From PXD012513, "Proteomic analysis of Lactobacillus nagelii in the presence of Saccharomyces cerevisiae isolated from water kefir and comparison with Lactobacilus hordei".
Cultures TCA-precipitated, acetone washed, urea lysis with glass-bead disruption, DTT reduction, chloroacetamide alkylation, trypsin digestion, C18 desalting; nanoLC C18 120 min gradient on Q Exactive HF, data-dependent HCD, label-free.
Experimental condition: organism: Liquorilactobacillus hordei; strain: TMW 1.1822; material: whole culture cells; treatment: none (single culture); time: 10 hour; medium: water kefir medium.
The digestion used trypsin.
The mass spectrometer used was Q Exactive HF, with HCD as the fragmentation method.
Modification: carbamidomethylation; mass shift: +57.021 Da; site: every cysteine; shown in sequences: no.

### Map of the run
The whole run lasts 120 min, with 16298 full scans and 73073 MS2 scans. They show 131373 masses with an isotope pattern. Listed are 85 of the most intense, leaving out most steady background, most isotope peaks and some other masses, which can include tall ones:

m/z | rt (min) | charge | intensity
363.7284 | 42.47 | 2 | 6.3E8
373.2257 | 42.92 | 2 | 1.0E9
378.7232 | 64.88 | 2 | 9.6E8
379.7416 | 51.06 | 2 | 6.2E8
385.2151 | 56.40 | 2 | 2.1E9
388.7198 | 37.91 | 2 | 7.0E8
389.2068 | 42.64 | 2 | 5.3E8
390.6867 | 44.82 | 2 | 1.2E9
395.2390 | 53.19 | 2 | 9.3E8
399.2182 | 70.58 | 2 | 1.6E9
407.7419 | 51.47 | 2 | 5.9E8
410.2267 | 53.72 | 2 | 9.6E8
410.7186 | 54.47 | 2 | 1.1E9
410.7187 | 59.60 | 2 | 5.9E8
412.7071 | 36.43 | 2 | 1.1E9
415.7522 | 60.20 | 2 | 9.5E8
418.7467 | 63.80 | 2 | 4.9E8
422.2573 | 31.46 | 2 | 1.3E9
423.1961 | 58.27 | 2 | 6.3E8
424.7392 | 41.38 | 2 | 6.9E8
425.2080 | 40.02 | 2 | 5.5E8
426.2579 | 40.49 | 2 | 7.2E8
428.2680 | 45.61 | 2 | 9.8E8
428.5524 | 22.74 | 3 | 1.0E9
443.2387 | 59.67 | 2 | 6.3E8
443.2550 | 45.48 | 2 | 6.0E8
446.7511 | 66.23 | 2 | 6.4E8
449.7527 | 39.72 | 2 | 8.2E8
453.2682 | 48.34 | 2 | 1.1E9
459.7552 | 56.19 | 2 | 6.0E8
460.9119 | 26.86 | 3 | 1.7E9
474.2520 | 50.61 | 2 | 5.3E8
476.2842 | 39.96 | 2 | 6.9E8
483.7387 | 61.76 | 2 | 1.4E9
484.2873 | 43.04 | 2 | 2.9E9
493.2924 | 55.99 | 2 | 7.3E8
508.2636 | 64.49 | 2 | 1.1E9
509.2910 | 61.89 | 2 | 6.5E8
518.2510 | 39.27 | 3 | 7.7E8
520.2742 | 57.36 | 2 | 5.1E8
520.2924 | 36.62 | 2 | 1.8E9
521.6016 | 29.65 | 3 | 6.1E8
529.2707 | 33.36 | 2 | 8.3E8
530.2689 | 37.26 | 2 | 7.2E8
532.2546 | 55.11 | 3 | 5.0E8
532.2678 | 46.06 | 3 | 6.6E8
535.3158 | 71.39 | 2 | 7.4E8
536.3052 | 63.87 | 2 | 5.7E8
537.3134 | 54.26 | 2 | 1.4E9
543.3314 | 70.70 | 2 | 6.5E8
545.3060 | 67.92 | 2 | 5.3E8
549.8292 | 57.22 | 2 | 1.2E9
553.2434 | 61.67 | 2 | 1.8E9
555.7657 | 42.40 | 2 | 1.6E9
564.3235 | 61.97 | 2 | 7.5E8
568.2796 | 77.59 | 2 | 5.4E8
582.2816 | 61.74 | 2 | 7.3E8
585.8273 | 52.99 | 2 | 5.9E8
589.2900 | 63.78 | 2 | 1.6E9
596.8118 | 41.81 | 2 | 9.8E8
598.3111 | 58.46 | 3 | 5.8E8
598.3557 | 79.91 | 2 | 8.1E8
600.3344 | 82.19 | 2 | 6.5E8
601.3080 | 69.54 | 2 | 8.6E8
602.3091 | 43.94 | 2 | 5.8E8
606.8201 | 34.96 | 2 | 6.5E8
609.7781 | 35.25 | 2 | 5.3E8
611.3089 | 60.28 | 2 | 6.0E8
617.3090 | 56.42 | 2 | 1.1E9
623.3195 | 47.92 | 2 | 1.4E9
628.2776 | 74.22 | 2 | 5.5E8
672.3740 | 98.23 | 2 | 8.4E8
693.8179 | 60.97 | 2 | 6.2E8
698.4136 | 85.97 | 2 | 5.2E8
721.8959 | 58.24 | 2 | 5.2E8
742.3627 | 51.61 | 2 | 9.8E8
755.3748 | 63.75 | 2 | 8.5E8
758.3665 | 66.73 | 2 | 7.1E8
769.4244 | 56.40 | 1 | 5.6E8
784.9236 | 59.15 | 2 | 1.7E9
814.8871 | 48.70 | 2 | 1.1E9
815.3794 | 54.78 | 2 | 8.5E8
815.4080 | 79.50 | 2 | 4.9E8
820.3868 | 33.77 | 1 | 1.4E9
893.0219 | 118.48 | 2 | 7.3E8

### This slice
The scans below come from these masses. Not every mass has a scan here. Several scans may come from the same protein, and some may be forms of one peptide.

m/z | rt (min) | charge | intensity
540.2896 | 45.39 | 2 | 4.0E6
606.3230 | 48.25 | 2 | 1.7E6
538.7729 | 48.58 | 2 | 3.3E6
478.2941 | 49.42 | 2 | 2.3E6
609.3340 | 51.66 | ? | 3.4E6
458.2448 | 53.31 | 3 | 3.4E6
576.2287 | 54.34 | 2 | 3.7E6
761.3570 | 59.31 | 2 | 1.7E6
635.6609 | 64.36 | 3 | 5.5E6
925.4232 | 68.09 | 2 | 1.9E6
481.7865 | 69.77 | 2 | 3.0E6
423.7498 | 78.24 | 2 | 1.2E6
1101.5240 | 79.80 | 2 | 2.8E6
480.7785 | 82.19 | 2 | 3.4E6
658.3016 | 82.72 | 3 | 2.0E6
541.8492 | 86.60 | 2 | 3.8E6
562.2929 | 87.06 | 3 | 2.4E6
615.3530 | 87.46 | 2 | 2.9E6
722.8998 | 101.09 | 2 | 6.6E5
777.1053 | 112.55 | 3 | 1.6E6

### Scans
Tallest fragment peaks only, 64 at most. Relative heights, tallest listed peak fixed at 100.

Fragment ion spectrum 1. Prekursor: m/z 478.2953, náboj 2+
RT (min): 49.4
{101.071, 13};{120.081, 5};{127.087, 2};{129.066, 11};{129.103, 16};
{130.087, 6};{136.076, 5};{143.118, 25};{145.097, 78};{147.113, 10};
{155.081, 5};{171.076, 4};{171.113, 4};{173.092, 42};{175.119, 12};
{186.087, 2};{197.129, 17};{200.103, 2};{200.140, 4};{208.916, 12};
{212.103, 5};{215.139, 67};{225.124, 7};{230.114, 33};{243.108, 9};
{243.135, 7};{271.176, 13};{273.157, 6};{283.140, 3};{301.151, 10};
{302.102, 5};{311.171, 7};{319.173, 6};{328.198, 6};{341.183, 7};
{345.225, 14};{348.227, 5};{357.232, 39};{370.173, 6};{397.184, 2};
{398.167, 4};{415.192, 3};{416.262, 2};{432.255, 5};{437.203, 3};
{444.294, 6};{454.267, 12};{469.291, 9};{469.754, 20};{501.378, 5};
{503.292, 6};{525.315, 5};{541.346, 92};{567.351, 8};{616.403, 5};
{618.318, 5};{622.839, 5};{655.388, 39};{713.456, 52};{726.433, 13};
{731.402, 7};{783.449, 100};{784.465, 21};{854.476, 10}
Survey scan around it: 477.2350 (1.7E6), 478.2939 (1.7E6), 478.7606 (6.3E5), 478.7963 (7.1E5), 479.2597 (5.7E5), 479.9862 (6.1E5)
Annotation:
| m/z | ion |
|---|---|
| 129.103 | y1-H2O |
| 130.087 | y1-NH3 |
| 147.113 | y1 |
| 215.139 | a2 |
| 225.124 | b2-H2O |
| 243.135 | b2 |
| 341.183 | internal PDK |
| 348.227 | y6-H2O²⁺ |
| 357.232 | y6²⁺ |
| 437.203 | b4-H2O |
| 454.267 | internal IPDK |
| 469.291 | precursor-H2O²⁺ |
| 501.378 | y4 |
| 567.351 | internal PDKIL |
| 616.403 | y5 |
| 713.456 | y6 |
Proposed sequence: EIPDKILK (near certain, 99%)

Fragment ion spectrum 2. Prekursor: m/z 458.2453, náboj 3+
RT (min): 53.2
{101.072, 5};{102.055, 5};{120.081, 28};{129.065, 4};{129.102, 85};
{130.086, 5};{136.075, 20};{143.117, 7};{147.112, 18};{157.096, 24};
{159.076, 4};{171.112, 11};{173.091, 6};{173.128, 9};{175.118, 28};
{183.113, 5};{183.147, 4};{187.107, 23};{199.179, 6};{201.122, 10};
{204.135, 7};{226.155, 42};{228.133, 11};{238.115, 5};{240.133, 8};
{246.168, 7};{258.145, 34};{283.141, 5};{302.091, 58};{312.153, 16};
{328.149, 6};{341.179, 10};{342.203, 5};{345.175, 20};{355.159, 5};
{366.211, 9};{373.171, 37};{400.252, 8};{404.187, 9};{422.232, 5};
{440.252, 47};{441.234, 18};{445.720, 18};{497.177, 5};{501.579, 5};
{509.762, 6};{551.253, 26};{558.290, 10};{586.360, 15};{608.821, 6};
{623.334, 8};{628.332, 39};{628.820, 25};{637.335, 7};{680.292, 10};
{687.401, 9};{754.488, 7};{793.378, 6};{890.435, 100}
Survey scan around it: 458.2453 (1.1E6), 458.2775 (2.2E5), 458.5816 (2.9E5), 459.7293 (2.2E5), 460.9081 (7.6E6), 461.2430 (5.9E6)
Annotation:
| m/z | ion |
|---|---|
| 102.055 | imm(E) |
| 120.081 | imm(F) |
| 129.102 | a2 |
| 157.096 | b2 |
| 159.076 | internal GT |
| 175.118 | y1 |
| 226.155 | internal PK |
| 240.133 | b3-H2O |
| 258.145 | b3 |
| 404.187 | y3 |
| 445.720 | y7²⁺ |
| 509.762 | y8²⁺ |
| 551.253 | y4 |
| 558.290 | y9²⁺ |
| 608.821 | y10²⁺ |
| 628.332 | y11-H2O²⁺ |
| 628.820 | y11-NH3²⁺ |
| 637.335 | y11²⁺ |
| 680.292 | y5 |
| 793.378 | y6 |
| 890.435 | y7 |
Proposed sequence: VGTPKPLEFNDR (near certain, 99%)

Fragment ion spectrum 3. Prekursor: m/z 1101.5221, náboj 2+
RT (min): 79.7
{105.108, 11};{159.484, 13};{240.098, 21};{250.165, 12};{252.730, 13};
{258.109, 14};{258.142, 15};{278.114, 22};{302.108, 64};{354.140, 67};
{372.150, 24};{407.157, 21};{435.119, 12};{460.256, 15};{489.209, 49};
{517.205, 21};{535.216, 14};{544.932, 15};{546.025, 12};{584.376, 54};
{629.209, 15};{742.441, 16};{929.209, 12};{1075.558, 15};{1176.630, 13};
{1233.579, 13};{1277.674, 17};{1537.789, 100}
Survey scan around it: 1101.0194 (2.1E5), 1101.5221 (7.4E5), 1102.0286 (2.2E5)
Annotation:
| m/z | ion |
|---|---|
| 240.098 | b2-H2O |
| 258.109 | b2 |
| 258.142 | y2-NH3 |
| 278.114 | internal NY |
| 354.140 | b3-H2O |
| 372.150 | b3 |
| 407.157 | internal NYE |
| 517.205 | b4-H2O |
| 535.216 | b4 |
| 584.376 | y5 |
| 742.441 | y7 |
| 1075.558 | y10 |
| 1176.630 | y11 |
| 1277.674 | y12 |
| 1537.789 | y14 |
Proposed sequence: EQNYEPYTTADFGTPVIQK as its M+1 isotope (near certain, 99%)

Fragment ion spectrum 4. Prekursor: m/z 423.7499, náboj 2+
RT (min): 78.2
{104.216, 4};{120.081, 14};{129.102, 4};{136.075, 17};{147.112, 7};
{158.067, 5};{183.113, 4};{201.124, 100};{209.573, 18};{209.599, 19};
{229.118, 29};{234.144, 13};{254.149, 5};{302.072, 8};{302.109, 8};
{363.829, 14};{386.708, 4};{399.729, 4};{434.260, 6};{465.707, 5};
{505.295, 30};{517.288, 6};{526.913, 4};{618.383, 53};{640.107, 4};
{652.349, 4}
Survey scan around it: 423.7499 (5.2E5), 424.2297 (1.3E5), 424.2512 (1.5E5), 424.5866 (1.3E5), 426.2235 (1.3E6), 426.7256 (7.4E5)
Annotation:
| m/z | ion |
|---|---|
| 129.102 | y1-H2O |
| 147.112 | y1 |
| 201.124 | a2 |
| 229.118 | b2 |
| 234.144 | y2 |
| 434.260 | y4 |
| 505.295 | y5 |
| 618.383 | y6 |
Proposed sequence: DLLASLSK (very likely, 90%)

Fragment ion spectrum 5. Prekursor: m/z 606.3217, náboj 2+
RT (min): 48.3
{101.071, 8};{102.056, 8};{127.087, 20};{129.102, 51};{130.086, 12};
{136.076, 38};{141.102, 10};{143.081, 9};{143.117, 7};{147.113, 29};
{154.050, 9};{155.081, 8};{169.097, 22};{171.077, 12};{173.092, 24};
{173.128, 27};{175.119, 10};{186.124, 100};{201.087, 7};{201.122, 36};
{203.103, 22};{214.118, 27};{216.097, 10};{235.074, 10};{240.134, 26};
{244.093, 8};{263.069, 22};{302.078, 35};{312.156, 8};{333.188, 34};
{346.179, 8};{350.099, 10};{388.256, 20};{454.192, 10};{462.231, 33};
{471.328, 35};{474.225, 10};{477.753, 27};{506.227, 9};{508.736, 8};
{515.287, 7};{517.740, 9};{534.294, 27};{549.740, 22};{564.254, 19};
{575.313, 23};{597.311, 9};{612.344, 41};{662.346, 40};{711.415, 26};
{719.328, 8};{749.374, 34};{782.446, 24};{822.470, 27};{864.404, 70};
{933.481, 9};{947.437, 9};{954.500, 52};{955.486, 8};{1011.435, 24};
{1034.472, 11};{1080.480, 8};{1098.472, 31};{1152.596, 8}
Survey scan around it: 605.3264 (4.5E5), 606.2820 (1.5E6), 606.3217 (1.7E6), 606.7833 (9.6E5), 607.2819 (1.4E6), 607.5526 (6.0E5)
Annotation:
| m/z | ion |
|---|---|
| 129.102 | y1-H2O |
| 130.086 | y1-NH3 |
| 147.113 | y1 |
| 240.134 | b3-H2O |
| 244.093 | internal GDA |
| 388.256 | y4 |
| 477.753 | y10²⁺ |
| 534.294 | y11²⁺ |
| 597.311 | precursor-H2O²⁺ |
| 612.344 | y6 |
| 711.415 | y7 |
| 782.446 | y8 |
| 954.500 | y10 |
Proposed sequence: GSLGDAVSHGALK (near certain, 98%)
Apparently also in the isolation window: ISM[+15.9949]DSSIEGTR, charge 2, m/z 606.28; its peaks: y1 175.119, b2 201.122, y3 333.188, y4 462.231, y5 575.313, y6 662.346, y7 749.374, y8 864.404, y9 1011.435, y10 1098.472

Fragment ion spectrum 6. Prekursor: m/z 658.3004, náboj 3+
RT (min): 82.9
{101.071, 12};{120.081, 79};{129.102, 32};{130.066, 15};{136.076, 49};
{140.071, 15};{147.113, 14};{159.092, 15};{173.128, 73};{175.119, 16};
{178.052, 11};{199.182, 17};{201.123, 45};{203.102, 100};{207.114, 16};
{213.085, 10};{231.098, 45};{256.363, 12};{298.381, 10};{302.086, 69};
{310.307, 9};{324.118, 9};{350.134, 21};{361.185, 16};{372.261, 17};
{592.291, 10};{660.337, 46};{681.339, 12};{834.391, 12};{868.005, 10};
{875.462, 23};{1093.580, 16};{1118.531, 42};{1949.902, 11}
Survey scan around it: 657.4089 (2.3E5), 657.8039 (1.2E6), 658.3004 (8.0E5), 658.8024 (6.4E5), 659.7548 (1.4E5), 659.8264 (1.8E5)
Annotation: no ion series assigned
Proposed sequence: no peptide assigned

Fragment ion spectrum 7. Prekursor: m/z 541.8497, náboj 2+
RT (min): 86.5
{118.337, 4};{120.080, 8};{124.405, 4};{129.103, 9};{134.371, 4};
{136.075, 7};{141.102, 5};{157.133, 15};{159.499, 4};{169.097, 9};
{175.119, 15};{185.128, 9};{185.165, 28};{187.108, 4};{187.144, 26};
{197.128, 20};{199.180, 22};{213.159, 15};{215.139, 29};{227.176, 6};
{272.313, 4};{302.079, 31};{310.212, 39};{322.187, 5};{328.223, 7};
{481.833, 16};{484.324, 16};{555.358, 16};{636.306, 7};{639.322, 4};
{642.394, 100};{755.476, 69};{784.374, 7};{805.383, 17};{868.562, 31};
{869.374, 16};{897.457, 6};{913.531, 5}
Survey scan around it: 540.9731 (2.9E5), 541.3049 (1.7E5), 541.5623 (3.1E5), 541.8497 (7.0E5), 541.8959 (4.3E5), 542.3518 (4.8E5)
Annotation:
| m/z | ion |
|---|---|
| 141.102 | internal AP-CO |
| 169.097 | internal AP |
| 175.119 | y1 |
| 185.165 | internal LV-CO |
| 187.144 | a2 |
| 197.128 | b2-H2O |
| 199.180 | internal II-CO |
| 213.159 | internal LV |
| 215.139 | b2 |
| 227.176 | internal II |
| 310.212 | b3-H2O |
| 328.223 | b3 |
| 484.324 | y4 |
| 555.358 | y5 |
| 642.394 | y6 |
| 755.476 | y7 |
| 868.562 | y8 |
Proposed sequence: LTIISAPLVR (near certain, 99%)

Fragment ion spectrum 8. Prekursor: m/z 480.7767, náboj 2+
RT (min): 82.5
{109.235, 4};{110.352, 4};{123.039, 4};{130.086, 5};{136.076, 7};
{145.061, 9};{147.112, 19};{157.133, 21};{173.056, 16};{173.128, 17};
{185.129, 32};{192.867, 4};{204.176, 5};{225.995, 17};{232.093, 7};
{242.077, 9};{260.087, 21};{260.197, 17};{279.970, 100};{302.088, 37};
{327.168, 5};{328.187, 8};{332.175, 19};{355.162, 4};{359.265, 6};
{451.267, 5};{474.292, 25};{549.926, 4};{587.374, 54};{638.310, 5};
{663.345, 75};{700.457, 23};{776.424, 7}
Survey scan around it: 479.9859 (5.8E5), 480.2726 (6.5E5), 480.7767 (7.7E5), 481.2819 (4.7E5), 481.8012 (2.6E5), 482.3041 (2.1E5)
Annotation:
| m/z | ion |
|---|---|
| 130.086 | y1-NH3 |
| 145.061 | a2 |
| 147.112 | y1 |
| 173.056 | b2 |
| 232.093 | a3 |
| 242.077 | b3-H2O |
| 260.087 | b3 |
| 260.197 | y2 |
| 328.187 | internal IDV |
| 355.162 | b4-H2O |
| 359.265 | y3 |
| 474.292 | y4 |
| 587.374 | y5 |
| 700.457 | y6 |
Proposed sequence: DGSLIDVIK as its M+1 isotope (near certain, 99%)

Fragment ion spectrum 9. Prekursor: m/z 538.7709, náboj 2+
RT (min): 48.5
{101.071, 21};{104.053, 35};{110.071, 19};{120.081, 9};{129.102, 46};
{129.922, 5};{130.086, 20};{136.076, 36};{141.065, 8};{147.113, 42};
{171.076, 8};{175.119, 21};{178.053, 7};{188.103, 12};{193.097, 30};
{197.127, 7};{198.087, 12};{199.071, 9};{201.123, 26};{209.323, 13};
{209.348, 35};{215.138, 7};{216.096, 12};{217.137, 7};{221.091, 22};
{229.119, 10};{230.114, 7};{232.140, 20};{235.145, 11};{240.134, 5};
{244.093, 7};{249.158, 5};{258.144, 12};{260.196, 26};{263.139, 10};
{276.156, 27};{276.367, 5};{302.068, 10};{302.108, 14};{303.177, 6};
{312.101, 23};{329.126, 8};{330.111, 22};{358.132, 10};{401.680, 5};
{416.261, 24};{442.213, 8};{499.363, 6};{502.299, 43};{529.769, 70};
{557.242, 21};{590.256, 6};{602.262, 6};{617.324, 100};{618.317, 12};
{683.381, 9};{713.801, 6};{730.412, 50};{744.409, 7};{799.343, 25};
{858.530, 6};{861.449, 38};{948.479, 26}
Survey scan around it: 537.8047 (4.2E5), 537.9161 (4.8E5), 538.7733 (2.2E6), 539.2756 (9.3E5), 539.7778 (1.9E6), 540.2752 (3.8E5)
Annotation:
| m/z | ion |
|---|---|
| 101.071 | a1 |
| 104.053 | imm(M) |
| 129.102 | y1-H2O |
| 130.086 | y1-NH3 |
| 147.113 | y1 |
| 188.103 | a2 |
| 198.087 | b2-H2O |
| 199.071 | b2-NH3 |
| 201.123 | internal LD-CO |
| 216.096 | b2 |
| 229.119 | internal LD |
| 260.196 | y2 |
| 329.126 | b3-H2O |
| 330.111 | b3-NH3 |
| 358.132 | internal DNQ |
| 442.213 | b4-H2O |
| 502.299 | y4 |
| 529.769 | precursor-H2O²⁺ |
| 557.242 | b5-H2O |
| 617.324 | y5 |
| 730.412 | y6 |
| 799.343 | b7-H2O |
| 861.449 | y7 |
| 948.479 | y8 |
Proposed sequence: QSMLDNQIK (near certain, 99%)

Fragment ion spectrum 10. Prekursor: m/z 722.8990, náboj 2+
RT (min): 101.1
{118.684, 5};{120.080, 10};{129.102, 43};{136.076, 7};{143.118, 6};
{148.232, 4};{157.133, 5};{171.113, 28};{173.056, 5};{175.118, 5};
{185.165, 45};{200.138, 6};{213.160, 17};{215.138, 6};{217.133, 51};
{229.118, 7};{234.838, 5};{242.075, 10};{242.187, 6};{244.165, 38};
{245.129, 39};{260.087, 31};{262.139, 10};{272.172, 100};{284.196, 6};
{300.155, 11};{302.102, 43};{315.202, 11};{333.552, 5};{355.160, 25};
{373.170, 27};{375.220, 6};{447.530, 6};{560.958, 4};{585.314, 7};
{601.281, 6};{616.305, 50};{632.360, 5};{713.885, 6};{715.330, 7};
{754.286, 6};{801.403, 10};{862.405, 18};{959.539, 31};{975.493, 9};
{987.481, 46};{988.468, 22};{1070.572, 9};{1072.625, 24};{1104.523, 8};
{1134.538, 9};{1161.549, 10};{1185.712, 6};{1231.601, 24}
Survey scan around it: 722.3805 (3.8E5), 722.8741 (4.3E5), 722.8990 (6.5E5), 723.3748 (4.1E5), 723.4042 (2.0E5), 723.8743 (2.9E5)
Annotation:
| m/z | ion |
|---|---|
| 173.056 | b2 |
| 242.075 | b3-H2O |
| 260.087 | b3 |
| 262.139 | y2 |
| 355.160 | b4-H2O |
| 373.170 | b4 |
| 375.220 | y3 |
| 601.281 | b6 |
| 632.360 | y5 |
| 713.885 | precursor-H2O²⁺ |
| 959.539 | y8 |
| 1070.572 | b10 |
| 1072.625 | y9 |
| 1185.712 | y10 |
Proposed sequence: DGSLIDVIKEIKD (near certain, 99%)
Apparently also in the isolation window: VIPFWEDEIAPK, charge 2, m/z 722.38; its peaks: b2 213.160, y2 244.165, y3 315.202, y7 801.403, y8 987.481, y9 1134.538, y10 1231.601

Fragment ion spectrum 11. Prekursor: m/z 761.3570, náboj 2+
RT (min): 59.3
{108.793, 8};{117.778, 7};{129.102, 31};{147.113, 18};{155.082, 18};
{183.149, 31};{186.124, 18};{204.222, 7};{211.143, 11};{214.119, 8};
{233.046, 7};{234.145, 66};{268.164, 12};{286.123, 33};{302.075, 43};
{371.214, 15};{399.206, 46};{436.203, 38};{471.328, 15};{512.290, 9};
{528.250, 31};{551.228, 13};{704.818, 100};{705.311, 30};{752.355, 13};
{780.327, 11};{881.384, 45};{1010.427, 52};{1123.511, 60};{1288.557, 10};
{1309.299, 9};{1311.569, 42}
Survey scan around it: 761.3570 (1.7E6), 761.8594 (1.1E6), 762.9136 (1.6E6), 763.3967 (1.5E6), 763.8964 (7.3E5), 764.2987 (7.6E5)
Annotation:
| m/z | ion |
|---|---|
| 129.102 | y1-H2O |
| 147.113 | y1 |
| 155.082 | internal PG |
| 183.149 | a2 |
| 211.143 | b2 |
| 234.145 | y2 |
| 268.164 | b3 |
| 286.123 | internal PGM |
| 399.206 | b4 |
| 436.203 | y4 |
| 512.290 | b5 |
| 528.250 | internal PGMLE |
| 551.228 | y5 |
| 704.818 | y13²⁺ |
| 752.355 | precursor-H2O²⁺ |
| 780.327 | y7 |
| 881.384 | y8 |
| 1010.427 | y9 |
| 1123.511 | y10 |
| 1288.557 | b12 |
| 1311.569 | y12 |
Proposed sequence: LPGMLETTQDSDSK (near certain, 99%)

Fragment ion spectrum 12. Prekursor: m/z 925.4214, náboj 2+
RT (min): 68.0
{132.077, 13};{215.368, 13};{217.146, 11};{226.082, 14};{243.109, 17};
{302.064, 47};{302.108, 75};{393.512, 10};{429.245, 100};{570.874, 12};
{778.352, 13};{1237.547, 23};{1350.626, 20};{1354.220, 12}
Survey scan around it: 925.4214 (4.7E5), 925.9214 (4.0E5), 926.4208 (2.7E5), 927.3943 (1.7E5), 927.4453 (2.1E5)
Annotation:
| m/z | ion |
|---|---|
| 226.082 | b2-NH3 |
| 243.109 | b2 |
| 429.245 | y4 |
| 1237.547 | y11 |
| 1350.626 | y12 |
Proposed sequence: NQQEIDASWYADPANK (very likely, 90%)

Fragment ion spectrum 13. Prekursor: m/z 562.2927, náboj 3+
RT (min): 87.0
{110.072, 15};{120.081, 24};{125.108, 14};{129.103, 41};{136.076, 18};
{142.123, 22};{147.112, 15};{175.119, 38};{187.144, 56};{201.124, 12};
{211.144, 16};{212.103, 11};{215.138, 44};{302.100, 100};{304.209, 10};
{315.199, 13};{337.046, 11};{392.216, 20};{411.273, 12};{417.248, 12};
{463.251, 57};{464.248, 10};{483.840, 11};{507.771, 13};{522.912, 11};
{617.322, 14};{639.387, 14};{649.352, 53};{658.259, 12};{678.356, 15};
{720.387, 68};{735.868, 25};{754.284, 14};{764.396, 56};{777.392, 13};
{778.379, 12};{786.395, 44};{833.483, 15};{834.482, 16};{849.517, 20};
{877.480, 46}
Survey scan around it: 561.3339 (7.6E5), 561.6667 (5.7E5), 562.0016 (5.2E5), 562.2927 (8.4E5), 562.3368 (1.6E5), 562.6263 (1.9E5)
Annotation:
| m/z | ion |
|---|---|
| 110.072 | imm(H) |
| 120.081 | imm(F) |
| 175.119 | y1 |
| 187.144 | a2 |
| 215.138 | b2 |
| 417.248 | y3 |
| 507.771 | y8²⁺ |
| 617.322 | y5 |
| 678.356 | y11²⁺ |
| 735.868 | y12²⁺ |
| 764.396 | y6 |
| 777.392 | y13-H2O²⁺ |
| 786.395 | y13²⁺ |
| 877.480 | y7 |
Proposed sequence: LTDLNNHLFAELER (near certain, 99%)
Apparently also in the isolation window: SKVPNLPLIASVAGSTK, charge 3, m/z 561.33; its peaks: y1 147.112, b3 315.199, y4 392.216, y5 463.251, y7 649.352, y8 720.387, b8 849.517

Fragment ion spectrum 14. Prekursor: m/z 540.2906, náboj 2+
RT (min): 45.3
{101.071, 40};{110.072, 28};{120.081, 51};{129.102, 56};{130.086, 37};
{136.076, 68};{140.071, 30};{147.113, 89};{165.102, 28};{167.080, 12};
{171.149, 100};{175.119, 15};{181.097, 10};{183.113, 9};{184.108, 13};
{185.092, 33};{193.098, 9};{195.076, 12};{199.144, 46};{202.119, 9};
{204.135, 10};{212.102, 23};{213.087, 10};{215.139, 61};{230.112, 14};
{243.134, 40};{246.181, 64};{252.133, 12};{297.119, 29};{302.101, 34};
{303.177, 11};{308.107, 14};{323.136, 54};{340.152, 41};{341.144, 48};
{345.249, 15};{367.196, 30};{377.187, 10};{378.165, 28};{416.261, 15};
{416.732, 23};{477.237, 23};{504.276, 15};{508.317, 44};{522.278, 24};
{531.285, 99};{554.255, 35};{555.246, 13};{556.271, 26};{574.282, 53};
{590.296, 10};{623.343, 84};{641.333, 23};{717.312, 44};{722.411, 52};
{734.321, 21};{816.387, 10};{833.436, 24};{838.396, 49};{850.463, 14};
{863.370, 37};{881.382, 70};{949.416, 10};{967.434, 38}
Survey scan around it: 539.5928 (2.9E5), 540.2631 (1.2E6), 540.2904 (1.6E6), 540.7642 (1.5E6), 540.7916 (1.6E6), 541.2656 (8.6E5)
Annotation:
| m/z | ion |
|---|---|
| 101.071 | a1 |
| 129.102 | y1-H2O |
| 130.086 | y1-NH3 |
| 136.076 | imm(Y) |
| 147.113 | y1 |
| 171.149 | internal VV-CO |
| 199.144 | internal VV |
| 202.119 | a2 |
| 212.102 | b2-H2O |
| 213.087 | b2-NH3 |
| 230.112 | b2 |
| 246.181 | y2 |
| 341.144 | b3-NH3 |
| 345.249 | y3 |
| 378.165 | internal VDY |
| 416.732 | y7-H2O²⁺ |
| 477.237 | internal VDYV |
| 508.317 | y4 |
| 531.285 | precursor-H2O²⁺ |
| 554.255 | b5-H2O |
| 555.246 | b5-NH3 |
| 623.343 | y5 |
| 717.312 | b6-H2O |
| 722.411 | y6 |
| 816.387 | b7-H2O |
| 833.436 | y7-NH3 |
| 850.463 | y7 |
Proposed sequence: QTQVDYVVK (near certain, 99%)

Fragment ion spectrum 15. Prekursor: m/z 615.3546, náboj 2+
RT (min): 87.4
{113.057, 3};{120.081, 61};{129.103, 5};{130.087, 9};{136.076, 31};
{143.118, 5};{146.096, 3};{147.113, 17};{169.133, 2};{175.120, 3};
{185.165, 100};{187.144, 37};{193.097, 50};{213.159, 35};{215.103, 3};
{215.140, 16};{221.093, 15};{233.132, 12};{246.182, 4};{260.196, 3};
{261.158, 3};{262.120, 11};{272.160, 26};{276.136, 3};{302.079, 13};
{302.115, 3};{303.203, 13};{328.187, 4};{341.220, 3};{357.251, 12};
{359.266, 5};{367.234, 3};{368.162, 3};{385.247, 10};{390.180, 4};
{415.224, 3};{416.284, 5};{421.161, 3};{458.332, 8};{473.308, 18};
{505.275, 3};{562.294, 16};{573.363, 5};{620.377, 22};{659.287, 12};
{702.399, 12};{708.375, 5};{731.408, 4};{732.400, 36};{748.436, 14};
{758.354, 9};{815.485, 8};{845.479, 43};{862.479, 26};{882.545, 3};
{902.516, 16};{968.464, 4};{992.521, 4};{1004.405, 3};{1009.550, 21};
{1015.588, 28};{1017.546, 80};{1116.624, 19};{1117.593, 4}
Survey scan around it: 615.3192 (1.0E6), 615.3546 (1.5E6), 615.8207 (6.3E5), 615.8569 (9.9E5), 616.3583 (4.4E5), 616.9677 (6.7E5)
Annotation:
| m/z | ion |
|---|---|
| 129.103 | y1-H2O |
| 130.087 | y1-NH3 |
| 147.113 | y1 |
| 185.165 | a2 |
| 213.159 | b2 |
| 260.196 | y2 |
| 328.187 | b3 |
| 359.266 | y3 |
| 415.224 | b4 |
| 458.332 | y4 |
| 573.363 | y5 |
| 702.399 | y6 |
| 815.485 | y7 |
| 902.516 | y8 |
| 1017.546 | y9 |
| 1116.624 | y10 |
Proposed sequence: IVDSLEDVVLK (near certain, 99%)
Apparently also in the isolation window: GYFNQFGLGVK, charge 2, m/z 615.32; its peaks: b2 221.093, y2 246.182, y3 303.203, b3 368.162, y4 416.284, y5 473.308, y6 620.377, y7 748.436, y8 862.479, y9 1009.550

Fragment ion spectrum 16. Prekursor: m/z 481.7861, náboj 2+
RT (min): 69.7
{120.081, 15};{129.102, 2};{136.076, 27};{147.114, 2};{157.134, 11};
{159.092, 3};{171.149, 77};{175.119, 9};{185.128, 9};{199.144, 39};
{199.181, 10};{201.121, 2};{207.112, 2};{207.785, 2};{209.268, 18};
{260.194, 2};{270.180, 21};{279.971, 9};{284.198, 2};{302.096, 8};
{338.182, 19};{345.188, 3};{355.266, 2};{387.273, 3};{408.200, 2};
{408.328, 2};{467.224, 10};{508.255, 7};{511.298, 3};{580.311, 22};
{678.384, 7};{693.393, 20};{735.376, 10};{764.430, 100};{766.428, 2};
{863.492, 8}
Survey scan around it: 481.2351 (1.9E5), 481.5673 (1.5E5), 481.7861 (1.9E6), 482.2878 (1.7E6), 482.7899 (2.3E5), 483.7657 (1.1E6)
Annotation:
| m/z | ion |
|---|---|
| 136.076 | imm(Y) |
| 157.134 | internal AL-CO |
| 171.149 | a2 |
| 175.119 | y1 |
| 185.128 | internal AL |
| 199.144 | b2 |
| 270.180 | b3 |
| 284.198 | internal VAL |
| 338.182 | y2 |
| 467.224 | y3 |
| 580.311 | y4 |
| 693.393 | y5 |
| 764.430 | y6 |
| 863.492 | y7 |
Proposed sequence: VVALIEYR (near certain, 99%)

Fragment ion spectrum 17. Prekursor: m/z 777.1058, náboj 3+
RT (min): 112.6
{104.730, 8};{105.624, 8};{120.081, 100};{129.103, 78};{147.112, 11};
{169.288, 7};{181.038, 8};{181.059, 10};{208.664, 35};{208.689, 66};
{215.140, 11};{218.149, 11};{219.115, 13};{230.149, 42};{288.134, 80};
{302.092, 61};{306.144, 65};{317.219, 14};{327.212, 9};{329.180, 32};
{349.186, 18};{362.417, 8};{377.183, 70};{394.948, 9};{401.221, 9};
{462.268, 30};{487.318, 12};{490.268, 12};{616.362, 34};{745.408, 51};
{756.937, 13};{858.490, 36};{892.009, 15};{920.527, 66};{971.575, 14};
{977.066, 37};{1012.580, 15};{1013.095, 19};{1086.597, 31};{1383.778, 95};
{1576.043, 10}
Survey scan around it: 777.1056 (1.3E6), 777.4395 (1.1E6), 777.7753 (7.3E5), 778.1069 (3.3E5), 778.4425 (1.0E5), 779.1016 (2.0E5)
Annotation:
| m/z | ion |
|---|---|
| 120.081 | imm(F) |
| 129.103 | y1-H2O |
| 147.112 | y1 |
| 215.140 | internal IT |
| 218.149 | y2 |
| 230.149 | internal TK |
| 288.134 | b3-H2O |
| 306.144 | b3 |
| 317.219 | y3 |
| 329.180 | internal GGIT |
| 349.186 | a4 |
| 377.183 | b4 |
| 462.268 | a5 |
| 487.318 | y5 |
| 490.268 | b5 |
| 616.362 | y6 |
| 745.408 | y7 |
| 858.490 | y8 |
| 892.009 | y17²⁺ |
| 920.527 | y18²⁺ |
| 971.575 | y9 |
| 977.066 | y19²⁺ |
| 1012.580 | y20²⁺ |
| 1086.597 | y10 |
| 1383.778 | y13 |
Proposed sequence: ASFALGGITKPTVDLLEEGLVAK (near certain, 99%)

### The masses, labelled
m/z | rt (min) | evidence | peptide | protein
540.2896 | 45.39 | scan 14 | QTQVDYVVK | Citrate lyase alpha chain (A0A3S6QRG6)
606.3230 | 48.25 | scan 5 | GSLGDAVSHGALK | Citrate lyase alpha chain (A0A3S6QRG6)
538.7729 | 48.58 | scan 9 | QSMLDNQIK | Citrate lyase alpha chain (A0A3S6QRG6)
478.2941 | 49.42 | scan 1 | EIPDKILK | Citrate lyase alpha chain (A0A3S6QRG6)
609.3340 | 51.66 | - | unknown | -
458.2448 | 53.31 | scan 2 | VGTPKPLEFNDR | Citrate lyase alpha chain (A0A3S6QRG6)
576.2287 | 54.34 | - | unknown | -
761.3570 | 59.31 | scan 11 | LPGMLETTQDSDSK | Phage protein (A0A3S6QTJ8)
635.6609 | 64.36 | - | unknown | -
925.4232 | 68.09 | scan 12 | NQQEIDASWYADPANK | Citrate lyase alpha chain (A0A3S6QRG6)
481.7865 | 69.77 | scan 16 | VVALIEYR | Citrate lyase alpha chain (A0A3S6QRG6)
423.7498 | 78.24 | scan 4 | DLLASLSK | Citrate lyase alpha chain (A0A3S6QRG6)
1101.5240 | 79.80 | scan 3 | EQNYEPYTTADFGTPVIQK as its M+1 isotope | Citrate lyase alpha chain (A0A3S6QRG6)
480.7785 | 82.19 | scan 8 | DGSLIDVIK as its M+1 isotope | Citrate lyase alpha chain (A0A3S6QRG6)
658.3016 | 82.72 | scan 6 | unknown | -
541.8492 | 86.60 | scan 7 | LTIISAPLVR | Citrate lyase alpha chain (A0A3S6QRG6)
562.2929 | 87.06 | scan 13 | LTDLNNHLFAELER | Phage protein (A0A3S6QTJ8)
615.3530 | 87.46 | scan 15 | IVDSLEDVVLK | Citrate lyase alpha chain (A0A3S6QRG6)
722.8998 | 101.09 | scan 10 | DGSLIDVIKEIKD | Citrate lyase alpha chain (A0A3S6QRG6)
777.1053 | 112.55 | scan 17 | ASFALGGITKPTVDLLEEGLVAK | Citrate lyase alpha chain (A0A3S6QRG6)

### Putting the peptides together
- Scans 1, 2, 3, 4, 5, 7, 8, 9, 10, 12, 14, 15, 16 and 17: 14 peptides of Citrate lyase alpha chain (BSQ49_11220, A0A3S6QRG6, Liquorilactobacillus hordei). These scans cover residues 8-34, 48-58, 128-140, 222-230, 293-324, 344-359, 407-416, 453-460 and 480-512 of its 512 residues.
- Scans 11 and 13: 2 peptides of Phage protein (BSQ49_04965, A0A3S6QTJ8, Liquorilactobacillus hordei). These scans cover residues 6-19 and 71-84 of its 84 residues.